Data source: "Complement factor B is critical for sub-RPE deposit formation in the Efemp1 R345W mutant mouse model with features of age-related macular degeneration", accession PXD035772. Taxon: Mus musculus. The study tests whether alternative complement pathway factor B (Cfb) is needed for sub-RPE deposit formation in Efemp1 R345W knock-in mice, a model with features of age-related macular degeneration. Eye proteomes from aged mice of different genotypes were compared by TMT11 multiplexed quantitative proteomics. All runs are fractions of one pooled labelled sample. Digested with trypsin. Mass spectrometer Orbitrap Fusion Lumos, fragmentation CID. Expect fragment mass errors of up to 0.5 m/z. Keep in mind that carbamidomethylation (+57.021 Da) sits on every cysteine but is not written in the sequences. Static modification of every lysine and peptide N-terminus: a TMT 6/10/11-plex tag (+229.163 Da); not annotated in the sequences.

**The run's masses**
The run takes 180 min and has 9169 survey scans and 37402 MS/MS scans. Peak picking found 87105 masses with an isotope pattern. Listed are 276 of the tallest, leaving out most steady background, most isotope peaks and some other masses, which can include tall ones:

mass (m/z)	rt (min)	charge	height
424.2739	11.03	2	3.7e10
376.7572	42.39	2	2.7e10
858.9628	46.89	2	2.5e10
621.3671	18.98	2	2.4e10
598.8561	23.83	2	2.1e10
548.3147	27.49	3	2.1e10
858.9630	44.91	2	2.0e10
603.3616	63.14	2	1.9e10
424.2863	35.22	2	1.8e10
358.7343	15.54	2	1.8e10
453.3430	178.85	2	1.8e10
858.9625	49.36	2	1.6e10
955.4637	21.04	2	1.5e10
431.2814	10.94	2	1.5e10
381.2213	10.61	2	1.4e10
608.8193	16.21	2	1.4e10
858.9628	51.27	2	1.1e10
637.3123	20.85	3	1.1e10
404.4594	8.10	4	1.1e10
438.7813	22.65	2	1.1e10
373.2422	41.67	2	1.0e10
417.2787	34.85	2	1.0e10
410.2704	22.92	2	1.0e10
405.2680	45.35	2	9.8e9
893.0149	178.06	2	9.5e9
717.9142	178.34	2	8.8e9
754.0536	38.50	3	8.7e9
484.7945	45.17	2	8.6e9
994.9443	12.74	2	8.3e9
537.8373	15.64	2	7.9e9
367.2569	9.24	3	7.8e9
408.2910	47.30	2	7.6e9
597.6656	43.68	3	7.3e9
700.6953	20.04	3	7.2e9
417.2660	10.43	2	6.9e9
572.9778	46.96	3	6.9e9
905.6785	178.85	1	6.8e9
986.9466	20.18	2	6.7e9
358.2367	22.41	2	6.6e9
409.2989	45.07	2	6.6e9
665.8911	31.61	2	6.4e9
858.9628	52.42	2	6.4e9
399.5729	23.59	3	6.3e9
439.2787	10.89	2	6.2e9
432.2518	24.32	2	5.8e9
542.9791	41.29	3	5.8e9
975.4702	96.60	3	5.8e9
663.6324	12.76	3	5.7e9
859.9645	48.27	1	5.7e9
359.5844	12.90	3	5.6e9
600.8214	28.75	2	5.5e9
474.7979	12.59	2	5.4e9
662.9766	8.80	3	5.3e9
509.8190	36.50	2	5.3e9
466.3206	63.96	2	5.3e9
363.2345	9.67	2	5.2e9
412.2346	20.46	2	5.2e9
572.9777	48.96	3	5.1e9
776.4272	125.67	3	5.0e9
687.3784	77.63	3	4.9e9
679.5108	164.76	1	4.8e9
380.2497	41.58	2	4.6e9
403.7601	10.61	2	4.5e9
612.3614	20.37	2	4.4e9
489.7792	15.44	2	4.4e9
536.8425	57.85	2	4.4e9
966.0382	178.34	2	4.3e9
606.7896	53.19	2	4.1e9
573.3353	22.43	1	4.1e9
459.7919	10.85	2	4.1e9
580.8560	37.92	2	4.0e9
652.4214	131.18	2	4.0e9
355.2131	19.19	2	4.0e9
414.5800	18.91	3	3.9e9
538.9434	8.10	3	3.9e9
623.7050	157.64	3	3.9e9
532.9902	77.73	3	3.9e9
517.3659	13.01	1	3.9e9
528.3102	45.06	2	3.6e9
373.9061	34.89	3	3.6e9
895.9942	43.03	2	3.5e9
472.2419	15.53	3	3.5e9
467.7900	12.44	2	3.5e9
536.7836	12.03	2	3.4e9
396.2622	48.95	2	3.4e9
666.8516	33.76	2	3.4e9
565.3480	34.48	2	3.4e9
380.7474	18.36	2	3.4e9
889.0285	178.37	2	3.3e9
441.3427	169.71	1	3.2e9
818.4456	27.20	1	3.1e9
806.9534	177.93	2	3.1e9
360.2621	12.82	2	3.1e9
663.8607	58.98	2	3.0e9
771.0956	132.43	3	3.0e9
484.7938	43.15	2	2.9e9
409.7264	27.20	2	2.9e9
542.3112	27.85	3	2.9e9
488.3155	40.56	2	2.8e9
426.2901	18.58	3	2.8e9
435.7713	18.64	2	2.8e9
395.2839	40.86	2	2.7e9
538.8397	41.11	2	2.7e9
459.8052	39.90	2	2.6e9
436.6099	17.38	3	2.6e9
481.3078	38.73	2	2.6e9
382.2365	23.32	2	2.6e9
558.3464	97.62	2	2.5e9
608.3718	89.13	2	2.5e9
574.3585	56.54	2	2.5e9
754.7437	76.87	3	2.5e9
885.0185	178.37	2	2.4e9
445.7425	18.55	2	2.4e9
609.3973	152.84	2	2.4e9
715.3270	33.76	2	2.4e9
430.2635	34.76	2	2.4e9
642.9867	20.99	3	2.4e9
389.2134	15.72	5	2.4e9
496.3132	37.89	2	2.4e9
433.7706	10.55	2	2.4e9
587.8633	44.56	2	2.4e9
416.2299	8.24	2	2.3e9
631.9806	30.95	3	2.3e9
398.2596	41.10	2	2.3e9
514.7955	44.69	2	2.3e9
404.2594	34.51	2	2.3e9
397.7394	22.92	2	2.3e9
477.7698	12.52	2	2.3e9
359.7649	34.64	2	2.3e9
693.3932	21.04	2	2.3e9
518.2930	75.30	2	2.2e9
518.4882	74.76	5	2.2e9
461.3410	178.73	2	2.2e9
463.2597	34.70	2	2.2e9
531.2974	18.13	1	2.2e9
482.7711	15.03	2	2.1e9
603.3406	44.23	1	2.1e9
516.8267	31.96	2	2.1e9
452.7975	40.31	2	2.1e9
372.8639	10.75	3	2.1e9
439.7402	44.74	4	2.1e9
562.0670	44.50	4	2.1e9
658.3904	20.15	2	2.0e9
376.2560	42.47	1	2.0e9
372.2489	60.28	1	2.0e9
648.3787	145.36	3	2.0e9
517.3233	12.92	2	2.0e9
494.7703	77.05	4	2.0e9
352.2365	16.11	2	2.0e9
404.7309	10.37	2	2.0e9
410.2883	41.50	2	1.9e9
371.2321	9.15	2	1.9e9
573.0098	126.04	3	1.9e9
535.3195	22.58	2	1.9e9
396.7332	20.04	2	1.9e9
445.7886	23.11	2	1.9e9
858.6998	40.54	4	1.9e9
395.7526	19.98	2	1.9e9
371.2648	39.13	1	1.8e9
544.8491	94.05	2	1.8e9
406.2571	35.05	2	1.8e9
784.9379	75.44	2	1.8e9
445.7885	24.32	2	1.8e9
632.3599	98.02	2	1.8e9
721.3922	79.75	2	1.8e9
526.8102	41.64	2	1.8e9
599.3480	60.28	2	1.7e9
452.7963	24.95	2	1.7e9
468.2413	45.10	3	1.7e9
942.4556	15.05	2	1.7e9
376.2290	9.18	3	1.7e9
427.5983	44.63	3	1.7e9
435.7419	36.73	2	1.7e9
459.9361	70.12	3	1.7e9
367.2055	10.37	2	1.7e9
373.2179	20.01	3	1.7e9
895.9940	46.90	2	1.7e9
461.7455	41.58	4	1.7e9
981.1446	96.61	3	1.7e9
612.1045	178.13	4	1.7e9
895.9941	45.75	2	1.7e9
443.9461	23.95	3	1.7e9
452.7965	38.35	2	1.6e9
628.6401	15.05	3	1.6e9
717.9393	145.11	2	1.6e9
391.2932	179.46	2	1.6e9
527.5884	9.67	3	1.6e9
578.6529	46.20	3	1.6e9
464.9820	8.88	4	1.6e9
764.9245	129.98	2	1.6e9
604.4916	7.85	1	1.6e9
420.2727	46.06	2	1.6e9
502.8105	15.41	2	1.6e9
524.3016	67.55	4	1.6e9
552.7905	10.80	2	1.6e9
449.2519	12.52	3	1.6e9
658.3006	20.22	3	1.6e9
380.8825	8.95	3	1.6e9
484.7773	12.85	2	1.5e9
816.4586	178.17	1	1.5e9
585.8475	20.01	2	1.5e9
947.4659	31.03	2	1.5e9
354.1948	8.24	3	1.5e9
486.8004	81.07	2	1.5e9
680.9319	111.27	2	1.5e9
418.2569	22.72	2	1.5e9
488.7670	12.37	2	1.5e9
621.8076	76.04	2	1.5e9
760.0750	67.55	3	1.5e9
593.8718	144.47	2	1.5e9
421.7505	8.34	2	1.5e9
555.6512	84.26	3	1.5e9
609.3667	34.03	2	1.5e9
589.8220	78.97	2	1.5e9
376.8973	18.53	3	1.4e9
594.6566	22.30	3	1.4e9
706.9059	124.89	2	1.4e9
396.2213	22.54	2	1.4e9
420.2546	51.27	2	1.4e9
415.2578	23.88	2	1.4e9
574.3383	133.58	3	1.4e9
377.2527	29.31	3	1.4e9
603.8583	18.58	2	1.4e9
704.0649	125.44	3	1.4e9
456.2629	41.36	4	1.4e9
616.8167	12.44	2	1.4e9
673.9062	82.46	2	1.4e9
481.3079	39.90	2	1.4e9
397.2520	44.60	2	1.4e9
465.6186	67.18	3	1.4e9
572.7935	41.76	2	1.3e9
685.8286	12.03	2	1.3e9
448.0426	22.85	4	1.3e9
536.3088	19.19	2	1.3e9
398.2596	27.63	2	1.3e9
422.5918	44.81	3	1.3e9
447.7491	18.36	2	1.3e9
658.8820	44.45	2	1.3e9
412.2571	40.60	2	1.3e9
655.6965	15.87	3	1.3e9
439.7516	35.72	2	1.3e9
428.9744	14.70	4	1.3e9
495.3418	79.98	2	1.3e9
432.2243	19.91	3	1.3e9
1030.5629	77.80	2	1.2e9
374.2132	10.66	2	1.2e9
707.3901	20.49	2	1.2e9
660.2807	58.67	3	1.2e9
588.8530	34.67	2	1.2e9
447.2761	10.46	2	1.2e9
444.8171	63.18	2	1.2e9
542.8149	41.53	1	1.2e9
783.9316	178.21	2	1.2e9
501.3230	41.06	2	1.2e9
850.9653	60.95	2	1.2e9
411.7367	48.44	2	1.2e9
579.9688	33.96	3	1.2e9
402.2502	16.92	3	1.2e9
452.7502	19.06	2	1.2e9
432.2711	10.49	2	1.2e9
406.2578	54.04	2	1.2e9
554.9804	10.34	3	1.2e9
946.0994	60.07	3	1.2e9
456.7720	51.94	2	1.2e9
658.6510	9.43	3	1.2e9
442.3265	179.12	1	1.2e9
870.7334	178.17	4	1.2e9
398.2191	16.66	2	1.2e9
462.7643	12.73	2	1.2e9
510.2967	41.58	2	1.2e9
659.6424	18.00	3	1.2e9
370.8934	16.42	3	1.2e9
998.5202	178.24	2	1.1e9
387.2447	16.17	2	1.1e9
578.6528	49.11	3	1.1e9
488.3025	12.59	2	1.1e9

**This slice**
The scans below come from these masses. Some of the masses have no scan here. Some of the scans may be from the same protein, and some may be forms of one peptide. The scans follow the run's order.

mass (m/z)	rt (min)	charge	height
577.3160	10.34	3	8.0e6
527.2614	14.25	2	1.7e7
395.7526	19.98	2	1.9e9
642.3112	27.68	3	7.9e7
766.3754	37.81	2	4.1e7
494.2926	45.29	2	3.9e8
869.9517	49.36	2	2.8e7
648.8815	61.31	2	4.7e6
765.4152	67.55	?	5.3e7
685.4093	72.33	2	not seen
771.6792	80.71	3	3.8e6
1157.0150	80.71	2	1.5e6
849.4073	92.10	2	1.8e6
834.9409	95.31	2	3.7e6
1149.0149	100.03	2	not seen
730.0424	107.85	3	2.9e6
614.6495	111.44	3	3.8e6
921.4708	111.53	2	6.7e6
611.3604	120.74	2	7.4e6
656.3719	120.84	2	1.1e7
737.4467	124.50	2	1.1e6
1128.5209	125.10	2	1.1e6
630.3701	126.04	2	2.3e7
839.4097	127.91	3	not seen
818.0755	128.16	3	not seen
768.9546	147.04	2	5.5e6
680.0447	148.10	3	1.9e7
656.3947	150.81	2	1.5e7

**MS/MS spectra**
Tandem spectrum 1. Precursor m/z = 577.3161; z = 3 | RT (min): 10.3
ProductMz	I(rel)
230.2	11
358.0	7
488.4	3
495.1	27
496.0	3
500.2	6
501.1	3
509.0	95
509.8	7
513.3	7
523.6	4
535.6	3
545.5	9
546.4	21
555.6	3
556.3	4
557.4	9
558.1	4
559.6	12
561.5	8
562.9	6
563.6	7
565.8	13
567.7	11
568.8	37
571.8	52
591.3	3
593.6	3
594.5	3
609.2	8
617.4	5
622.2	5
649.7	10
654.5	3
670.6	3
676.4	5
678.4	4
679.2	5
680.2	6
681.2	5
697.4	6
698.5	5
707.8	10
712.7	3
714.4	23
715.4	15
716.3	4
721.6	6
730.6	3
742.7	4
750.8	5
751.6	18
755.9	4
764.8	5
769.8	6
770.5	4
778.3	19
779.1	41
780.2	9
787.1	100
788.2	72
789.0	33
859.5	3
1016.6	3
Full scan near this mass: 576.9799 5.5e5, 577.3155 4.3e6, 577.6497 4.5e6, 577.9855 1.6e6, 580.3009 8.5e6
ID: SGNGGGKPPSGSNR
Posterior probability: 99%
From: Cohesin subunit SA-2 (Stag2, O35638)
Ion assignments: b7++ at 509.0, y7 at 714.4, b13++ at 778.3, b10++ at 649.7, y13++ at 707.8, b8++ at 557.4, b4 at 545.5, b12++ at 721.6, y6 at 617.4, b3 at 488.4, b7 at 1016.6

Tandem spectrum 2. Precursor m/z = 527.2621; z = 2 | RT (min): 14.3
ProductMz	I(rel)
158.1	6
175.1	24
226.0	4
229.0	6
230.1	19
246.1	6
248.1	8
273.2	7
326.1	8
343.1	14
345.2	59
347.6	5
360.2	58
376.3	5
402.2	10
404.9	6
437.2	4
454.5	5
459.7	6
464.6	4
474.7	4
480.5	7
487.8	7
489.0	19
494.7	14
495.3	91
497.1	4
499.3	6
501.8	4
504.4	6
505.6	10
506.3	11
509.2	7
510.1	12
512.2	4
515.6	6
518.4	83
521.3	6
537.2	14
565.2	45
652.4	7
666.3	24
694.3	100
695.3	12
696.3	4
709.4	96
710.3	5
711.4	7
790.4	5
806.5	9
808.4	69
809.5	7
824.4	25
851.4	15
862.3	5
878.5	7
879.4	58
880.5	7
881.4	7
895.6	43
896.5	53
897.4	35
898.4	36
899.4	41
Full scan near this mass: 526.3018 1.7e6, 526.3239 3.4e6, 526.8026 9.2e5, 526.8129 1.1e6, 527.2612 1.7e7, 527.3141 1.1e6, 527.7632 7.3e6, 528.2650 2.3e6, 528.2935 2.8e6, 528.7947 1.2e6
ID: DGYENAR
Posterior probability: 99%
From: [Pyruvate dehydrogenase (acetyl-transferring)] kinase isozyme 1, mitochondrial (Pdk1, Q8BFP9)
Ion assignments: b4 at 694.3, y6 at 709.4, precursor-H2O++ at 518.4, b5 at 808.4, b1 at 345.2, y3 at 360.2, b6 at 879.4, b3 at 565.2, y1 at 175.1, a4 at 666.3, a6 at 851.4, y3-NH3 at 343.1, a3 at 537.2, b4 13C at 695.3, b2 at 402.2, b5 13C at 809.5, y5 at 652.4, b6 13C at 880.5, y1-NH3 at 158.1, y2 at 246.1, b6-NH3 at 862.3, y6 13C at 710.3, b5-H2O at 790.4

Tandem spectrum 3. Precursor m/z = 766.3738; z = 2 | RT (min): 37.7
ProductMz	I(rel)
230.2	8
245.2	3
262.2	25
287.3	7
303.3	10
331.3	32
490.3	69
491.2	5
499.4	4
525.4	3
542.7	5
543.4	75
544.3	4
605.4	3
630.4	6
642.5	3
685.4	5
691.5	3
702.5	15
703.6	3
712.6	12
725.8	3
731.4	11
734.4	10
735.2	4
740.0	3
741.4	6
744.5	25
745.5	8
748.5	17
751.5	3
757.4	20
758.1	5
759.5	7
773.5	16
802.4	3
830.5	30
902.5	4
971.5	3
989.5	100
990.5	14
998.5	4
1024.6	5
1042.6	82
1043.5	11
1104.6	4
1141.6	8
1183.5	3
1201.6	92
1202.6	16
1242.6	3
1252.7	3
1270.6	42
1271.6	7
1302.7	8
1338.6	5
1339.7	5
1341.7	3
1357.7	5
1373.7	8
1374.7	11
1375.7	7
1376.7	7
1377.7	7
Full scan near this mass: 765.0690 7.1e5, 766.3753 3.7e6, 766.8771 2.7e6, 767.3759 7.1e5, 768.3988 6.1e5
ID: TPDSEAPDVESR
Posterior probability: 99%
From: Protein phosphatase 1 regulatory subunit 21 (Ppp1r21, Q3TDD9)
Ion assignments: y9 at 989.5, y11 at 1201.6, b8 at 1042.6, b3 at 543.4, y4 at 490.3, b10 at 1270.6, b1 at 331.3, b6 at 830.5, y2 at 262.2, precursor-H2O++ at 757.4, y7 at 773.5, y11 13C at 1202.6, y6 at 702.5, y9 13C at 990.5, b8 13C at 1043.5, a5 at 731.4, a1 at 303.3, b9 at 1141.6, b5 at 759.5, b10 13C at 1271.6, b4 at 630.4, b5-H2O at 741.4, b11-H2O at 1339.7, b11 at 1357.7, y6-NH3 at 685.4, b8-H2O at 1024.6, y4 13C at 491.2, b3 13C at 544.3, y10 at 1104.6, y8 at 902.5, y6 13C at 703.6, y5 at 605.4, y9-H2O at 971.5, b10-H2O at 1252.7, y11-H2O at 1183.5, b3-H2O at 525.4, y2-NH3 at 245.2, a10 at 1242.6

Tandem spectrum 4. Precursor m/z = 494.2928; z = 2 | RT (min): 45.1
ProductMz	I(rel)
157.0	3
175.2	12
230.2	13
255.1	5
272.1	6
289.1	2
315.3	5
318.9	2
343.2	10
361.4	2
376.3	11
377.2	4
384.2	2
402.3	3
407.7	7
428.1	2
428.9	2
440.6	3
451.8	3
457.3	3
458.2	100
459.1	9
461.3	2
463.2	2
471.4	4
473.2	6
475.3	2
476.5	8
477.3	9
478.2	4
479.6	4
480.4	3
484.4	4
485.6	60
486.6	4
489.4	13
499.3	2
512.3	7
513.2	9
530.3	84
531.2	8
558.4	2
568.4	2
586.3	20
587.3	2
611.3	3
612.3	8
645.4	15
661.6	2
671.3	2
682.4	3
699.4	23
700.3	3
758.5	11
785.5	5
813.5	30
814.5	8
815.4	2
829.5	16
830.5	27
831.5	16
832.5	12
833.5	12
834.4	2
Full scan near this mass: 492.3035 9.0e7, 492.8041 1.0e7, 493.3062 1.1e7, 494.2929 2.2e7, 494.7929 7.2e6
ID: LDGALNR
Posterior probability: 80%
Not ruled out: LDGAINR - 20%
I/L variants: identical fragment masses.
From: Phosphorylase b kinase regulatory subunit alpha, skeletal muscle isoform (Phka1, P18826) (or a close relative)
Ion assignments (top candidate): b2 at 458.2, y5 at 530.3, precursor-H2O++ at 485.6, b6 at 813.5, b5 at 699.4, b4 at 586.3, y6 at 645.4, y1 at 175.2, b1 at 343.2, b2 13C at 459.1, y5-NH3 at 513.2, y5 13C at 531.2, b6 13C at 814.5, y5-H2O at 512.3, y4 at 473.2, y2-NH3 at 272.1, a1 at 315.3, y3 at 402.3, b5 13C at 700.3, b4-H2O at 568.4, y3-H2O at 384.2, b4 13C at 587.3, y2 at 289.1

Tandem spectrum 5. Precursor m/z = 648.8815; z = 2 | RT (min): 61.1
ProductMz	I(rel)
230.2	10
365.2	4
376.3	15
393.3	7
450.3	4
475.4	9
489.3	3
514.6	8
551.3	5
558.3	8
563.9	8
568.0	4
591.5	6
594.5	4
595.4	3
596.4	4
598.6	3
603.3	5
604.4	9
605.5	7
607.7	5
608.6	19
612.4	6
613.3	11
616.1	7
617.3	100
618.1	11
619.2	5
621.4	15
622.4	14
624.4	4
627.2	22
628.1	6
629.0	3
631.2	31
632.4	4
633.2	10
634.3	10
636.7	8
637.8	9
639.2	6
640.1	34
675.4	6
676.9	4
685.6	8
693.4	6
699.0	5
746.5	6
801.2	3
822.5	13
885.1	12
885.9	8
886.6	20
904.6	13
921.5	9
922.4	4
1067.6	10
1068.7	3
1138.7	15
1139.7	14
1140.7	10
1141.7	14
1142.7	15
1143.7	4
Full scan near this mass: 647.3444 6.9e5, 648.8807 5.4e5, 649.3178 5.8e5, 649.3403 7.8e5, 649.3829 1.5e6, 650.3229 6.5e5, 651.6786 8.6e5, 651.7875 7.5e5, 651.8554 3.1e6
ID: YGTAAEVK
Posterior probability: 99%
From: Matrilin-4 (Matn4, O89029)
Ion assignments: precursor-H2O++ at 640.1, y7-H2O at 886.6, y1 at 376.3, b4 at 622.4, b6 at 822.5, y7 at 904.6, b7 at 921.5, y2 at 475.4, y3 at 604.4, b1 at 393.3, b5 at 693.4, y5 at 746.5, b3 at 551.3, b7 13C at 922.4, b2 at 450.3, a1 at 365.2

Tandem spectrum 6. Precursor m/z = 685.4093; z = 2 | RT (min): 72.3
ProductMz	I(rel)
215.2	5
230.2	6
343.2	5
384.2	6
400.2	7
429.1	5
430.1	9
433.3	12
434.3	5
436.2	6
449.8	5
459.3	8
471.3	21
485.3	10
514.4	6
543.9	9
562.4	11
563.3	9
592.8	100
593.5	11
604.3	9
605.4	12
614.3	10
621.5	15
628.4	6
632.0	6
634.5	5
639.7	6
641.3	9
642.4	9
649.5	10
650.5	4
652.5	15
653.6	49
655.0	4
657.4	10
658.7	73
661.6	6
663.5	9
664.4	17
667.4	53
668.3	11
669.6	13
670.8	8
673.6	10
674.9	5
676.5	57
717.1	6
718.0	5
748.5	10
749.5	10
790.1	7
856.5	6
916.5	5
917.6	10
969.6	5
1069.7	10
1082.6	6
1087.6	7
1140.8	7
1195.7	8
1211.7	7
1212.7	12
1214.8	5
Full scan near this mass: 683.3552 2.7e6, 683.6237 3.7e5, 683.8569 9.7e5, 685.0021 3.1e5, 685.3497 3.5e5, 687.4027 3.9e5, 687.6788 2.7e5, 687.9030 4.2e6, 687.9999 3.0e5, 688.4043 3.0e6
ID: AGGVQQQALLR
Posterior probability: 60%
From: Zinc finger protein 536 (Znf536, Q8K083), if the peptide is right
Ion assignments: precursor-H2O++ at 676.5, y10 at 1069.7, a5 at 614.3, b5 at 642.4, b10 at 1195.7, y7 at 856.5, b9 at 1082.6, y3-NH3 at 384.2, b4 at 514.4, b8 at 969.6

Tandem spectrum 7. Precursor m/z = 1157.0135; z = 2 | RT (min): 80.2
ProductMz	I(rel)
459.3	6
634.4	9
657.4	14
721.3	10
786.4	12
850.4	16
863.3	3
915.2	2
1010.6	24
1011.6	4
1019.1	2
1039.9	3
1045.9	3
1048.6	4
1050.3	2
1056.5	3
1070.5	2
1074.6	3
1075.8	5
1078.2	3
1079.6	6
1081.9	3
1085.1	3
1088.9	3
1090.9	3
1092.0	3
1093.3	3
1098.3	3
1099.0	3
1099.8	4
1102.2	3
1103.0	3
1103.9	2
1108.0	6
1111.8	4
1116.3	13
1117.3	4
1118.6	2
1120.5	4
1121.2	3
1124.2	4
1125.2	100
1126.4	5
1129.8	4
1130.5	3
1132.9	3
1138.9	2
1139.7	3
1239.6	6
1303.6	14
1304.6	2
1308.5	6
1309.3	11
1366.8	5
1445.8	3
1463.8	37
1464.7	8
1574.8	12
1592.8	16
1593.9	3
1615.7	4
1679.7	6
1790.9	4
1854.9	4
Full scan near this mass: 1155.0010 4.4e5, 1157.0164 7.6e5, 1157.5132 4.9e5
ID: NDM[Oxidation]DEPPSGDFGGDEEK
Posterior probability: 99%
From: Chromodomain-helicase-DNA-binding protein 4 (Chd4, Q6PDQ2)
Ion assignments: y12 at 1463.8, y7 at 1010.6, y13 at 1592.8, b5 at 850.4, b10 at 1303.6, y13-H2O at 1574.8, b4 at 721.3, y3 at 634.4, y12 13C at 1464.7, b2 at 459.3, b14 at 1679.7, y11 at 1366.8, y7 13C at 1011.6, y15 at 1854.9, y13 13C at 1593.9, y12-H2O at 1445.8, b10 13C at 1304.6

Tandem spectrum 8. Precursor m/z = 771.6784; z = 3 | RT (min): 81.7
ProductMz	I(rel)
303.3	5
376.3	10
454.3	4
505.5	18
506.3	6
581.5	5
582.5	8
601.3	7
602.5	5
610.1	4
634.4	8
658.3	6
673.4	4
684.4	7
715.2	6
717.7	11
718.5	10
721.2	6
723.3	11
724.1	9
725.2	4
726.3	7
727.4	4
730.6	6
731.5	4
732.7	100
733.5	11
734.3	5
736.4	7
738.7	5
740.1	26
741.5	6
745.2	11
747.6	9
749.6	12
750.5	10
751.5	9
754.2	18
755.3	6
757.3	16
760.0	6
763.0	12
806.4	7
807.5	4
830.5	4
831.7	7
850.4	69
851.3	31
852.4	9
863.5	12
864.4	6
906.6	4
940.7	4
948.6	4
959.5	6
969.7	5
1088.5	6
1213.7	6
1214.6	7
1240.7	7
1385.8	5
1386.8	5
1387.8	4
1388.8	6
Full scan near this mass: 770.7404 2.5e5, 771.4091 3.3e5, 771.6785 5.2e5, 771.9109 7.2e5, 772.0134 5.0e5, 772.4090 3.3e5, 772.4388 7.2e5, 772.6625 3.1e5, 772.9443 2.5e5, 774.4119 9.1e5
Same neutral mass as scan 7, at another charge. Shared peaks include scan 7's b4, b5 and y3.
ID: NDM[Oxidation]DEPPSGDFGGDEEK
Posterior probability: 99%
From: Chromodomain-helicase-DNA-binding protein 4 (Chd4, Q6PDQ2)
Ion assignments: y12++ at 732.7, b5 at 850.4, b5 13C at 851.3, y2 at 505.5, b12++ at 754.2, y6 at 863.5, y4 at 749.6, y1 at 376.3, y3 at 634.4, y5 at 806.4, y6 13C at 864.4, y2 13C at 506.3, b4 at 721.2, y5 13C at 807.5

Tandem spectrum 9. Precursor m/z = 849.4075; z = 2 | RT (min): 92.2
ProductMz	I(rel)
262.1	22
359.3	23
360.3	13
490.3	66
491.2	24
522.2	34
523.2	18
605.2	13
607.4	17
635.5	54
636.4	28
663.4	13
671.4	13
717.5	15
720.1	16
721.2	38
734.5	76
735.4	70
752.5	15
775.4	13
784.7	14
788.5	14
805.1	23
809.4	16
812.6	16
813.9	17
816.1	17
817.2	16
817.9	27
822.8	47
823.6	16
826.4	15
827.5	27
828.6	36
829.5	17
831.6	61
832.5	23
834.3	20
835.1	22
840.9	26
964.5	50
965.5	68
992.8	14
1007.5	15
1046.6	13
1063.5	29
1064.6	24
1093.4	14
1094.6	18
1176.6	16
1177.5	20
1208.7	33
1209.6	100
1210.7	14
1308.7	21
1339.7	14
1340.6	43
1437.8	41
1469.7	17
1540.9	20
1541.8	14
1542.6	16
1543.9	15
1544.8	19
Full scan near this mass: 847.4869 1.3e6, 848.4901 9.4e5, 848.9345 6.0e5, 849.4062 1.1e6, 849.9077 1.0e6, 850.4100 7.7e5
ID: EYIVDDEDVESR
Posterior probability: 99%
From: Regulating synaptic membrane exocytosis protein 2 (Rims2, Q9EQZ7)
Ion assignments: b4 or y6 at 734.5, y4 at 490.3, b3 at 635.5, b6 or y8 at 964.5, b2 at 522.2, b8 at 1208.7, y9 at 1063.5, b3 13C at 636.4, y9 13C at 1064.6, y4 13C at 491.2, b1 at 359.3, y2 at 262.1, a3 at 607.4, y10 at 1176.6, b7 at 1093.4, y11 at 1339.7, y5 at 605.2

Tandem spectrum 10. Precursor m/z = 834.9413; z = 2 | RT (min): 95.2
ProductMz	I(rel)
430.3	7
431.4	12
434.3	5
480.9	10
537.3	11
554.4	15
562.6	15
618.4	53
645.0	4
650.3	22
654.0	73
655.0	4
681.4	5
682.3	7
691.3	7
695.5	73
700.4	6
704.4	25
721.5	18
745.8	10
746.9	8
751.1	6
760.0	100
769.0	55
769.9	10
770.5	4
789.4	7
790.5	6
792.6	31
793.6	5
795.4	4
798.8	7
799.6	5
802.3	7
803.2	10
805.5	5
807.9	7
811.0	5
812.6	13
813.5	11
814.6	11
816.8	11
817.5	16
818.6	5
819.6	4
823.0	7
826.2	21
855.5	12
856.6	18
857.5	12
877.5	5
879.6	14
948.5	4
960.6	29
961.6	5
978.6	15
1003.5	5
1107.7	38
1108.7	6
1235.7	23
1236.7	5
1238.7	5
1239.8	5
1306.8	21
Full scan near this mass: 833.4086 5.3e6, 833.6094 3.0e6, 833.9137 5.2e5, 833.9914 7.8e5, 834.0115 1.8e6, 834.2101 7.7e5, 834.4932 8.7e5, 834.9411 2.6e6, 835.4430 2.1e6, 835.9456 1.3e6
ID: AHVLAASVEQATEN
Posterior probability: 99%
From: Catenin alpha-1 (Ctnna1, P26231)
Ion assignments: b11++ at 654.0, b13++ at 769.0, b10++ at 618.4, b9 at 1107.7, b6 at 792.6, b8-H2O at 960.6, b12++ or b5-NH3 at 704.4, b10 at 1235.7, b4 at 650.3, b11 at 1306.8, precursor-H2O++ at 826.2, b5 at 721.5, b9++ at 554.4, b8 at 978.6, b7 at 879.6, b3 at 537.3, y6 at 691.3, b9 13C at 1108.7, b6 13C at 793.6, y4 at 434.3, b10 13C at 1236.7, y8 at 877.5, y9 at 948.5

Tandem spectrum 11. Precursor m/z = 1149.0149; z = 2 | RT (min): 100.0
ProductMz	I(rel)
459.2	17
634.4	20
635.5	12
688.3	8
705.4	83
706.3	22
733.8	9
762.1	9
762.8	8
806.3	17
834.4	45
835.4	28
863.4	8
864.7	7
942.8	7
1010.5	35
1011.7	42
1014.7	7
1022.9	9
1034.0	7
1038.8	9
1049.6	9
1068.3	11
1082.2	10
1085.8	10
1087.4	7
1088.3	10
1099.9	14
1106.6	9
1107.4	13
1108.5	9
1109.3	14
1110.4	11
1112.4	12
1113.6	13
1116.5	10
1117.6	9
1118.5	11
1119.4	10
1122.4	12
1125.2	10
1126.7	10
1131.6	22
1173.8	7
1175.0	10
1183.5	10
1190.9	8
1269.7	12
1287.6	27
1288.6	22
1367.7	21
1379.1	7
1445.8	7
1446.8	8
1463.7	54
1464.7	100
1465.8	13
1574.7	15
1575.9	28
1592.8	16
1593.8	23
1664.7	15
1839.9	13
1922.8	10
Compared with scan 7, the neutral mass is about 16.00 Da lighter. The peaks in common include scan 7's b2, y3, y7, y12 and y13. Shifted by that mass: scan 7's b4 to 705.4, b5 to 834.4, b10 to 1287.6.
ID: NDMDEPPSGDFGGDEEK
Posterior probability: 99%
From: Chromodomain-helicase-DNA-binding protein 4 (Chd4, Q6PDQ2)
Ion assignments: b4 at 705.4, y12 at 1463.7, b5 at 834.4, y7 at 1010.5, b5 13C at 835.4, b10 at 1287.6, b10 13C at 1288.6, b4 13C at 706.3, y3 at 634.4, y5 or a5 at 806.3, b2 at 459.2, y13 at 1592.8, y13-H2O at 1574.7, y10 at 1269.7, y12-NH3 at 1446.8, b4-NH3 at 688.3, y6 at 863.4, y12-H2O at 1445.8, a8 at 1087.4

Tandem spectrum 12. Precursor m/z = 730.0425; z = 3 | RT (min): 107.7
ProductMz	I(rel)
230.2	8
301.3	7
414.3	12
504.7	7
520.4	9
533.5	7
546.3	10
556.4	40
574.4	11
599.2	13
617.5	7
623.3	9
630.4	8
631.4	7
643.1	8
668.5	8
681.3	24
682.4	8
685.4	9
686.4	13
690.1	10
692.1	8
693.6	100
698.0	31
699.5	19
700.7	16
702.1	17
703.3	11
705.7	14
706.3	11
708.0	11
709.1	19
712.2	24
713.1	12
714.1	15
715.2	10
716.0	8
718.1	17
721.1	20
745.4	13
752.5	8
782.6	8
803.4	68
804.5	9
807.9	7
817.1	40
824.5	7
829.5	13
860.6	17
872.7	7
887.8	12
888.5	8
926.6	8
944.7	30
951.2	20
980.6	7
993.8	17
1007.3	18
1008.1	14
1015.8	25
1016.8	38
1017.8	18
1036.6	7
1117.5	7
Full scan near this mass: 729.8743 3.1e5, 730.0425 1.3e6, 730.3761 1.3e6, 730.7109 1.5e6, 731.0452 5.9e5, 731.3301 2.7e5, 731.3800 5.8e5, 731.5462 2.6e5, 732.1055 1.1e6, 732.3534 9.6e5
ID: ALCGGDCATVLREPGGGLR
Posterior probability: 99%
From: Family with sequence similarity 98, member C (Fam98c, E9PYD1)
Ion assignments: y13++ at 693.6, b6 at 803.4, b13++ at 817.1, y6 at 556.4, y18++ at 944.7, b17++ at 951.2, y17++ at 887.8, b2 at 414.3, b3 at 574.4, a3 at 546.3, y7 at 685.4, b6 13C at 804.5, y5++ at 230.2, y7-NH3 at 668.5, b12++ at 752.5, b9-H2O at 1117.5, b1 at 301.3, y10-NH3 at 1036.6, y8-NH3 at 824.5

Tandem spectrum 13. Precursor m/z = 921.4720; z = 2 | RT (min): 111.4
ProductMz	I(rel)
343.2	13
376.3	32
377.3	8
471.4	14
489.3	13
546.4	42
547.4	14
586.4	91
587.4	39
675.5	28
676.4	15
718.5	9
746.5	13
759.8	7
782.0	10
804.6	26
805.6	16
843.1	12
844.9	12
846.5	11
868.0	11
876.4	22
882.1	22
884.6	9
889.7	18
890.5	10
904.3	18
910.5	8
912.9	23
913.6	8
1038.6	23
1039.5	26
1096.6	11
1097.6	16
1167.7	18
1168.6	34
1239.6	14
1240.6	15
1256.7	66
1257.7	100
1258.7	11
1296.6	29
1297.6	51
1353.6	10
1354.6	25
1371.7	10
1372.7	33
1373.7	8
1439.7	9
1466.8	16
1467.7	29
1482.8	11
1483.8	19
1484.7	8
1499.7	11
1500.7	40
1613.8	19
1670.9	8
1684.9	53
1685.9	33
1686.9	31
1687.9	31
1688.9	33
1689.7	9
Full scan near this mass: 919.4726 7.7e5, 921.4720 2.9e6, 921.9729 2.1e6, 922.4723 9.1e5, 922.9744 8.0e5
ID: IQDCYEEEGLK
Posterior probability: 99%
From: Secretoglobin family 2B member 2 (Scgb2b2, Q6UGQ3)
Ion assignments: b3 at 586.4, y8 at 1256.7, y3 at 546.4, b3 13C at 587.4, y1 at 376.3, b8 at 1296.6, y4 at 675.5, y5 at 804.6, y9-NH3 at 1354.6, b6 at 1038.6, b7 at 1167.7, y5 13C at 805.6, b10 at 1466.8, y4 13C at 676.4, y3 13C at 547.4, b2 at 471.4, y8-NH3 at 1239.6, b1 at 343.2, b4 at 746.5, y2 at 489.3, y10-NH3 at 1482.8, y10 at 1499.7, y7 at 1096.6, b9 at 1353.6, y9 at 1371.7, a4 at 718.5, y1 13C at 377.3

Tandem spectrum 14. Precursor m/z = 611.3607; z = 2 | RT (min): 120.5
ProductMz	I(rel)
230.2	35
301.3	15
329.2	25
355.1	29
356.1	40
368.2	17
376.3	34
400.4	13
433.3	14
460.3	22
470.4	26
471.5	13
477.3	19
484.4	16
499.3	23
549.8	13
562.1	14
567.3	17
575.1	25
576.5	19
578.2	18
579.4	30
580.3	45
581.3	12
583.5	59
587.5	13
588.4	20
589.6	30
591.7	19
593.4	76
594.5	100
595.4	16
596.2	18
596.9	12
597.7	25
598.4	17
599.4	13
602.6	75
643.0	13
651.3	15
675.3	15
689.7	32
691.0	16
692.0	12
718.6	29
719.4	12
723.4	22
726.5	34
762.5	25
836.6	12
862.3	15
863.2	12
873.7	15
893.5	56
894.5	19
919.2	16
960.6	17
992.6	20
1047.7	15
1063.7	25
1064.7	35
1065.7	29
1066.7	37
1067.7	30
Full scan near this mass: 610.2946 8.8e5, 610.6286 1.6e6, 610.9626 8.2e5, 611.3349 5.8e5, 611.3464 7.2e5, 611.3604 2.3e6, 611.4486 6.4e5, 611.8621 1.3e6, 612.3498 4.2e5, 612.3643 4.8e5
ID: VGLVQFSSR
Posterior probability: 99%
From: Matrilin-4 (Matn4, O89029)
Ion assignments: precursor-H2O++ at 602.6, y8 at 893.5, b4-H2O at 580.3, b5 at 726.5, b1 at 329.2, b3 at 499.3, y6 at 723.4, y8 13C at 894.5, b7 at 960.6, b2-H2O at 368.2, b4 at 598.4, b6 at 873.7, b8 at 1047.7, a1 at 301.3, b4-H2O 13C at 581.3, y7 at 836.6

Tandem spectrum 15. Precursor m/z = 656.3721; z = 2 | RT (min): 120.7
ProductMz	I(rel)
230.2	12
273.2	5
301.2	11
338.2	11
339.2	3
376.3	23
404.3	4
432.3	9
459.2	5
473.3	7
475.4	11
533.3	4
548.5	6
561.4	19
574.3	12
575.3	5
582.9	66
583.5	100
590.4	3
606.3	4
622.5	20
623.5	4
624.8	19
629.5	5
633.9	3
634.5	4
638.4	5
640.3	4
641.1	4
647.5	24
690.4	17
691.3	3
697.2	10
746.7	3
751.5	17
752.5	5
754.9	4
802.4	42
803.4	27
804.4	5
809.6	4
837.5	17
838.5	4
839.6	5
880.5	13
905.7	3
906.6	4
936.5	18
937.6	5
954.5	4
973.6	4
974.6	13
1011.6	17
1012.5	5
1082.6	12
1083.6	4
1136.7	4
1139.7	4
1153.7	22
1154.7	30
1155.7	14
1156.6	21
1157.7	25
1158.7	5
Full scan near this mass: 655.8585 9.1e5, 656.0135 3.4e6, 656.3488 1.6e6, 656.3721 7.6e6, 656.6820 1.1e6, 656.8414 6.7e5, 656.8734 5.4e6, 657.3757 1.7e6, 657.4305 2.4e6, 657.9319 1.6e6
ID: AMEEFVK
Posterior probability: 99%
From: LIM and cysteine-rich domains protein 1 (Lmcd1, Q8VEE1)
Ion assignments: precursor-H2O++ at 647.5, y1 or y4++ at 376.3, y3 at 622.5, b3 at 561.4, b6 at 936.5, b5 at 837.5, b4 at 690.4, y4 at 751.5, y6 at 1011.6, y5 at 880.5, b1 at 301.2, y2 at 475.4, b2 at 432.3, b6 13C at 937.6, y4 13C at 752.5, a1 at 273.2, y6 13C at 1012.5, a3 at 533.3, b5 13C at 838.5, y3 13C at 623.5, a2 at 404.3, b4 13C at 691.3

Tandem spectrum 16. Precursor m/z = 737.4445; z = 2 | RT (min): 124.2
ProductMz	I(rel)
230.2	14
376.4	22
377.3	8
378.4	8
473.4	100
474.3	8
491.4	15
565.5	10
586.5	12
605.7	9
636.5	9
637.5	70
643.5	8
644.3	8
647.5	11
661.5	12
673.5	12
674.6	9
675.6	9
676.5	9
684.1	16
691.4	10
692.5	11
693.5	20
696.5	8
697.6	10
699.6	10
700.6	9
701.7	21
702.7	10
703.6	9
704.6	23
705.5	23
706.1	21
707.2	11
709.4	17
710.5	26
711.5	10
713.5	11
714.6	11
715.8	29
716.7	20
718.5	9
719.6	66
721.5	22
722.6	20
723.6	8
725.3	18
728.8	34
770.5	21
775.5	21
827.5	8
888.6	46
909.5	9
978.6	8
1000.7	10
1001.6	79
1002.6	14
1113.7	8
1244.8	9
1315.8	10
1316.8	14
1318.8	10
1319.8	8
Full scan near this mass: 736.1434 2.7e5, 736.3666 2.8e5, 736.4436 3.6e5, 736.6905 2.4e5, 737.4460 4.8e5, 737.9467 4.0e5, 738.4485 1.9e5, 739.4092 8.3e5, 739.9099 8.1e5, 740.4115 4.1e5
ID: MGTQQLIPK
Posterior probability: 99%
From: Rho guanine nucleotide exchange factor 16 (Arhgef16, Q3U5C8)
Ion assignments: y2 at 473.4, b7 at 1001.6, b6 at 888.6, precursor-H2O++ at 728.8, y1 at 376.4, b5 at 775.5, a3 at 491.4, b7 13C at 1002.6, y3 at 586.5, b4 at 647.5, y4 at 699.6, y8 at 1113.7, y2 13C at 474.3, y5 at 827.5

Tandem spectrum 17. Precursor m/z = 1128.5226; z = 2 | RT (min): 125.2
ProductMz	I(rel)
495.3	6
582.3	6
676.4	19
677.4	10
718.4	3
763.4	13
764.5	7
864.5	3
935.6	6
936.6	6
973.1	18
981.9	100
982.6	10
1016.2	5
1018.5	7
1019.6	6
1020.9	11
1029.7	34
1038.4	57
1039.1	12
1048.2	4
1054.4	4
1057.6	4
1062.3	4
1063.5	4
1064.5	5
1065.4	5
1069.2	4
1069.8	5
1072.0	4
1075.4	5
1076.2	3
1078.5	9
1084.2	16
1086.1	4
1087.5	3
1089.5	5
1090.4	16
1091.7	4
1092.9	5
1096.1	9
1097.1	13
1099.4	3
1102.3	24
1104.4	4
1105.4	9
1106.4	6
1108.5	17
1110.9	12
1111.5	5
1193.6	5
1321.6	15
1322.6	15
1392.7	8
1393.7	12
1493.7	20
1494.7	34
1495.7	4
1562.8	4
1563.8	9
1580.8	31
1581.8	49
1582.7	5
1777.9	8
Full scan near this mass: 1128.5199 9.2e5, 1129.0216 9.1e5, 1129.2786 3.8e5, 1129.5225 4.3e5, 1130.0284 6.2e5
ID: EETEGNESSEATSPVNAIY
Posterior probability: 90%
From: Neurofascin (Nfasc, Q810U3)
Ion assignments: b13 at 1580.8, b12 at 1493.7, y6 at 676.4, b10 at 1321.6, b10 13C at 1322.6, y7 at 763.4, y6 13C at 677.4, b13-NH3 at 1563.8, b8 at 1105.4, b11 at 1392.7, y7 13C at 764.5, b7 at 1018.5, y9 at 935.6, b8 13C at 1106.4, y10 at 1064.5, b13-H2O at 1562.8, b8-H2O at 1087.5, y8 at 864.5, b4 at 718.4

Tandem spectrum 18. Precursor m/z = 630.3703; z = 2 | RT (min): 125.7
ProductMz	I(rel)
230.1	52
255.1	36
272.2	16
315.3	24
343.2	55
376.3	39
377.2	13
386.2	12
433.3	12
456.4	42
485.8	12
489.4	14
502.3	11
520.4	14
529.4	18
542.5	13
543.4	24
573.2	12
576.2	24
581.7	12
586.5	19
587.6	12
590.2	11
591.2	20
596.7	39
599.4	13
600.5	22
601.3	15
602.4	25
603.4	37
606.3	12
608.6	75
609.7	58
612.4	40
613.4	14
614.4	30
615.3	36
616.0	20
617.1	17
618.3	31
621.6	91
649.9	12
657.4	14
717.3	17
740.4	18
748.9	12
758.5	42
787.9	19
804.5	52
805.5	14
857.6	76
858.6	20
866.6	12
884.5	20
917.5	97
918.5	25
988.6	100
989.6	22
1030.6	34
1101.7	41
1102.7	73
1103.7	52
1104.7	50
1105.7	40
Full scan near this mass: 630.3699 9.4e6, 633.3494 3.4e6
ID: LLSNTVMPR
Posterior probability: 99%
From: Catenin alpha-1 (Ctnna1, P26231)
Ion assignments: b7 at 988.6, y8 at 917.5, precursor-H2O++ at 621.6, b6 at 857.6, b1 at 343.2, y7 at 804.5, b5 at 758.5, b2 at 456.4, y5 at 603.4, y8 13C at 918.5, a1 at 315.3, b3 at 543.4, b7 13C at 989.6, b6 13C at 858.6, b5-H2O at 740.4, y6 at 717.3, y2 at 272.2, b4 at 657.4, y7 13C at 805.5, y3-NH3 at 386.2, y4 at 502.3

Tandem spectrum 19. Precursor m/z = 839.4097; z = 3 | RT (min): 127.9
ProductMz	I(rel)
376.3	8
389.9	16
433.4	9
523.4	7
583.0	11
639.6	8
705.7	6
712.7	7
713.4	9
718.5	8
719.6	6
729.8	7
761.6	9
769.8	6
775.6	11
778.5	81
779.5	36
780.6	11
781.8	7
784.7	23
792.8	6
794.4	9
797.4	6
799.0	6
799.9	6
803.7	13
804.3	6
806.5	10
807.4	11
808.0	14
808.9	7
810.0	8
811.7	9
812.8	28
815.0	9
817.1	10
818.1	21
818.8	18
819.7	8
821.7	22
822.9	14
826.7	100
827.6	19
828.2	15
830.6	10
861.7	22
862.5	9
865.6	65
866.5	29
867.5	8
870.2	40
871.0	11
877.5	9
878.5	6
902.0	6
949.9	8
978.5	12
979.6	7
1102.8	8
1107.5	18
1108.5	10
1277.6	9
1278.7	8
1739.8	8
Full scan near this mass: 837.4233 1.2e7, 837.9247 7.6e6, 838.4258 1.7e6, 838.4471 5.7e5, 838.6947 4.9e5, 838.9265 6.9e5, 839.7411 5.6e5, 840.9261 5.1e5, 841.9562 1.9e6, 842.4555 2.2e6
ID: CSAEEATEGLM[Oxidation]NLSPSAM[Oxidation]K
Posterior probability: 99%
From: Phosphorylase b kinase regulatory subunit alpha, skeletal muscle isoform (Phka1, P18826)
Ion assignments: b13++ at 826.7, y5 at 778.5, y6 at 865.6, b14++ at 870.2, y5 13C at 779.5, y6 13C at 866.5, b8 at 1107.5, y5++ at 389.9, b7 or y7 at 978.5, b9++ at 583.0, b8 13C at 1108.5, b5 at 806.5, b6 at 877.5, b10 at 1277.6, y13-H2O++ at 811.7, y6++ at 433.4, b10++ at 639.6, b10 13C at 1278.7, y1 at 376.3, y2 at 523.4, y11++ at 705.7, b6 13C at 878.5

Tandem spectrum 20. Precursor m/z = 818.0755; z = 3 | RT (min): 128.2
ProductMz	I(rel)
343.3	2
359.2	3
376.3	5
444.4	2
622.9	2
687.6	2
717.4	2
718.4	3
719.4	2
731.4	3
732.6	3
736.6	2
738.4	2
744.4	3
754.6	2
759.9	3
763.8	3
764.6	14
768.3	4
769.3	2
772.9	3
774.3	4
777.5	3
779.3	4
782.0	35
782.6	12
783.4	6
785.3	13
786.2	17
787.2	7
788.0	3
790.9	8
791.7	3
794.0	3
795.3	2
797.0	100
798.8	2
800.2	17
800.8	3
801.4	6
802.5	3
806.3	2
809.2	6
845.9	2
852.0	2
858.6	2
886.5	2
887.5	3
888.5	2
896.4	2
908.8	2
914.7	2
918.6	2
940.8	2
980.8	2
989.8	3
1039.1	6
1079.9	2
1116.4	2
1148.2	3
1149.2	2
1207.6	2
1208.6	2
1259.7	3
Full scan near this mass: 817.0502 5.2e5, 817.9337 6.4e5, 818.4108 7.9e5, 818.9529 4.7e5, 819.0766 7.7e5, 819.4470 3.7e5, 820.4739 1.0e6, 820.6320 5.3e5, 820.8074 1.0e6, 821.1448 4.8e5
ID: EEEM[Oxidation]GEEEEVEREIIK
Posterior probability: 90%
From: Chromodomain-helicase-DNA-binding protein 4 (Chd4, Q6PDQ2)
Ion assignments: b4 at 764.6, y1 at 376.3, y5 at 887.5, y4 at 731.4, y8++ at 622.9, y9++ at 687.6

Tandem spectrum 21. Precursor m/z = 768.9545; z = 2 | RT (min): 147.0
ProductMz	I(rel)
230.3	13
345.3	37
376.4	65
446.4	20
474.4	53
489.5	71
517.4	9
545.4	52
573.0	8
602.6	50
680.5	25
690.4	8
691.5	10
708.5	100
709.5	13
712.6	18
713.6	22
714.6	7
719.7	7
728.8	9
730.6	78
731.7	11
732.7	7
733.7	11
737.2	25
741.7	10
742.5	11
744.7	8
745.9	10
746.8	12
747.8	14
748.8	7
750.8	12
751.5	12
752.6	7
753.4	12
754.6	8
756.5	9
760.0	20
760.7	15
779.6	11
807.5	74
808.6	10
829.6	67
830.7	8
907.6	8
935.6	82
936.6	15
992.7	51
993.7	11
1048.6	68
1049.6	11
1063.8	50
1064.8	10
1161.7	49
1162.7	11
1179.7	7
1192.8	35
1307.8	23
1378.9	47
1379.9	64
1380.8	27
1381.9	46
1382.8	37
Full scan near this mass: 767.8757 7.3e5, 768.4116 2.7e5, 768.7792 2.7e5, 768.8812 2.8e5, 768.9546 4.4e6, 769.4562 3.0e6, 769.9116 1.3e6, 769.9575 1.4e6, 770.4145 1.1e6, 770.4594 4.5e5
ID: DEAYVQILK
Posterior probability: 99%
From: Unconventional myosin-VIIa (Myo7a, P97479)
Ion assignments: b4 at 708.5, b6 at 935.6, y4 at 730.6, b5 at 807.5, y2 at 489.5, b7 at 1048.6, y5 at 829.6, y1 at 376.4, b2 at 474.4, b3 at 545.4, y6 at 992.7, y7 at 1063.8, y3 at 602.6, b8 at 1161.7, b1 at 345.3, y8 at 1192.8, y4-NH3 at 713.6, precursor-H2O++ at 760.0, a2 at 446.4, y4-H2O at 712.6, b6 13C at 936.6, b4 13C at 709.5, y4 13C at 731.7, b7 13C at 1049.6, b8 13C at 1162.7, a5 at 779.6, y6 13C at 993.7, b5 13C at 808.6, y7 13C at 1064.8, a3 at 517.4, y5 13C at 830.7, b4-H2O at 690.4, a6 at 907.6, y4-NH3 13C at 714.6

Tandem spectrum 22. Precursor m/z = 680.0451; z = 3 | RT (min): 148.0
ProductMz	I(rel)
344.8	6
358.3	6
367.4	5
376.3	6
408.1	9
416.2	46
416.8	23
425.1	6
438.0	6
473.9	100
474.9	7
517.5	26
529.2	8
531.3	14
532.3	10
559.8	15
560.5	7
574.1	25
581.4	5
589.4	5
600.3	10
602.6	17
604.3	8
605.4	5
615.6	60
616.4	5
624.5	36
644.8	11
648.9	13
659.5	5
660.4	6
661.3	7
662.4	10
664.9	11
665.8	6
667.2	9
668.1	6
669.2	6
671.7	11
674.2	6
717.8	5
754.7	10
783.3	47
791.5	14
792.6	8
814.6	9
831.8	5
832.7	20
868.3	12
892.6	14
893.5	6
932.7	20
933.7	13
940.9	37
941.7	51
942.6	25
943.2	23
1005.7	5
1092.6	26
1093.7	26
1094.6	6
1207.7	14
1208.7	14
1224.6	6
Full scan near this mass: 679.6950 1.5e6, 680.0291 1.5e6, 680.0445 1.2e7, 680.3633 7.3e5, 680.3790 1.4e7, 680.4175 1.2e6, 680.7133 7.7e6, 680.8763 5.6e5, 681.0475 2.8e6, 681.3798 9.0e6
ID: KEDDSLTIFGVAER
Posterior probability: 99%
From: Neurofascin (Nfasc, Q810U3)
Ion assignments: b4++ at 473.9, b7-H2O++ at 615.6, b10++ at 783.3, b3++ at 416.2, b7++ at 624.5, b5++ at 517.5, y10 at 1092.6, b6++ at 574.1, b13++ at 932.7, b11++ at 832.7, y8 at 892.6, y7 at 791.5, y5 at 531.3, y11 at 1207.7, b12++ at 868.3, b9++ at 754.7, y7 13C at 792.6, y11++ at 604.3, y8 13C at 893.5, y6-H2O at 660.4, y9 at 1005.7

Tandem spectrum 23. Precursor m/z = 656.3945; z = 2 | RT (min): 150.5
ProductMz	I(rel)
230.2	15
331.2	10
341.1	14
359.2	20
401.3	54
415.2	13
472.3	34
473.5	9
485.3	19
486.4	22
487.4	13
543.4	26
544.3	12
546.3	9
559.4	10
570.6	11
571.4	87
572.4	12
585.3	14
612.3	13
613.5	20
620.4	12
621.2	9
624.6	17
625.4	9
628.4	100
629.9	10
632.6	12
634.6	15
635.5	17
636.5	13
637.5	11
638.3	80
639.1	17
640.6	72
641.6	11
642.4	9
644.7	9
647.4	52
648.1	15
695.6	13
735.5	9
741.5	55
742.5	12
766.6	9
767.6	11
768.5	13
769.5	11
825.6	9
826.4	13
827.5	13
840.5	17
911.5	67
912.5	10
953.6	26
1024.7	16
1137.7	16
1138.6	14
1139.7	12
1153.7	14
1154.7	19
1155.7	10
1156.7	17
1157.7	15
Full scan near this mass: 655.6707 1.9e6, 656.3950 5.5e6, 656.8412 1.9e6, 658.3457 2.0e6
ID: ELVPQDLIR
Posterior probability: 99%
From: Unconventional myosin-VIIa (Myo7a, P97479)
Ion assignments: b3 at 571.4, b6 at 911.5, y6 at 741.5, y3 at 401.3, precursor-H2O++ at 647.4, b2 at 472.3, y8 at 953.6, a3 at 543.4, b1 at 359.2, y7 at 840.5, b8 at 1137.7, b7 at 1024.7, b8 13C at 1138.6, a5 at 768.5, b3 13C at 572.4, y6 13C at 742.5, b6 13C at 912.5, a1 at 331.2, b2 13C at 473.5

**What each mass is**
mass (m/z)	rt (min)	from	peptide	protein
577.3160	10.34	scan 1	SGNGGGKPPSGSNR	Stag2
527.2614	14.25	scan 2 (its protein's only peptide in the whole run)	DGYENAR	Pdk1 (rests on one peptide)
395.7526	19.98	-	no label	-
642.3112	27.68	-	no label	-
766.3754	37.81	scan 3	TPDSEAPDVESR	Ppp1r21
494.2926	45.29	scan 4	LDGALNR (I or L uncertain)	Phka1 (or a close relative)
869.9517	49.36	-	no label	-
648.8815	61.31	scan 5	YGTAAEVK	Matn4
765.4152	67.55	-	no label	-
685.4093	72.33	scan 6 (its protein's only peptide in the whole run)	AGGVQQQALLR (uncertain)	Znf536, if the peptide is right (rests on one peptide)
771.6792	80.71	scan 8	NDM[Oxidation]DEPPSGDFGGDEEK	Chd4
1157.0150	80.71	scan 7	NDM[Oxidation]DEPPSGDFGGDEEK	Chd4
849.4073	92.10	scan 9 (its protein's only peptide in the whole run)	EYIVDDEDVESR	Rims2 (rests on one peptide)
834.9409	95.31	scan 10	AHVLAASVEQATEN	Ctnna1
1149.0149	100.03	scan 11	NDMDEPPSGDFGGDEEK	Chd4
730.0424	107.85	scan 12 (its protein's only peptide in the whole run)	ALCGGDCATVLREPGGGLR	Fam98c (rests on one peptide)
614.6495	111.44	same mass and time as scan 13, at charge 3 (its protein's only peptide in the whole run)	IQDCYEEEGLK	Scgb2b2 (rests on one peptide)
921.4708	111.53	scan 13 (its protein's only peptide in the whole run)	IQDCYEEEGLK	Scgb2b2 (rests on one peptide)
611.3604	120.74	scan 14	VGLVQFSSR	Matn4
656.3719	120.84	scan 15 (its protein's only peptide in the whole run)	AMEEFVK	Lmcd1 (rests on one peptide)
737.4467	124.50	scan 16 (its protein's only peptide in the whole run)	MGTQQLIPK	Arhgef16 (rests on one peptide)
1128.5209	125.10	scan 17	EETEGNESSEATSPVNAIY	Nfasc
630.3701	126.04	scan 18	LLSNTVMPR	Ctnna1
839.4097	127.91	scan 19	CSAEEATEGLM[Oxidation]NLSPSAM[Oxidation]K	Phka1
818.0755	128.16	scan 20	EEEM[Oxidation]GEEEEVEREIIK	Chd4
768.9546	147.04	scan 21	DEAYVQILK	Myo7a
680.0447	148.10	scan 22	KEDDSLTIFGVAER	Nfasc
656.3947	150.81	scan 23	ELVPQDLIR	Myo7a

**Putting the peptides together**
- Scans 4 and 19: 2 peptides of Phosphorylase b kinase regulatory subunit alpha, skeletal muscle isoform (Phka1, P18826). These scans cover residues 938-956 and 1078-1084 of its 1241 residues. 1 of the peptides could also come from a close relative.
- Scans 5 and 14: 2 peptides of Matrilin-4 (Matn4, O89029). These scans cover residues 427-435 and 445-452 of its 624 residues.
- Scans 7, 8, 11 and 20: 2 peptides of Chromodomain-helicase-DNA-binding protein 4 (Chd4, Q6PDQ2). These scans cover residues 571-587 and 1282-1297 of its 1915 residues.
- Scans 10 and 18: 2 peptides of Catenin alpha-1 (Ctnna1, P26231). These scans cover residues 58-71 and 578-586 of its 906 residues.
- Scans 17 and 22: 2 peptides of Neurofascin (Nfasc, Q810U3). These scans cover residues 572-585 and 1219-1237 of its 1240 residues.
- Scans 21 and 23: 2 peptides of Unconventional myosin-VIIa (Myo7a, P97479). These scans cover residues 1811-1819 and 2062-2070 of its 2215 residues.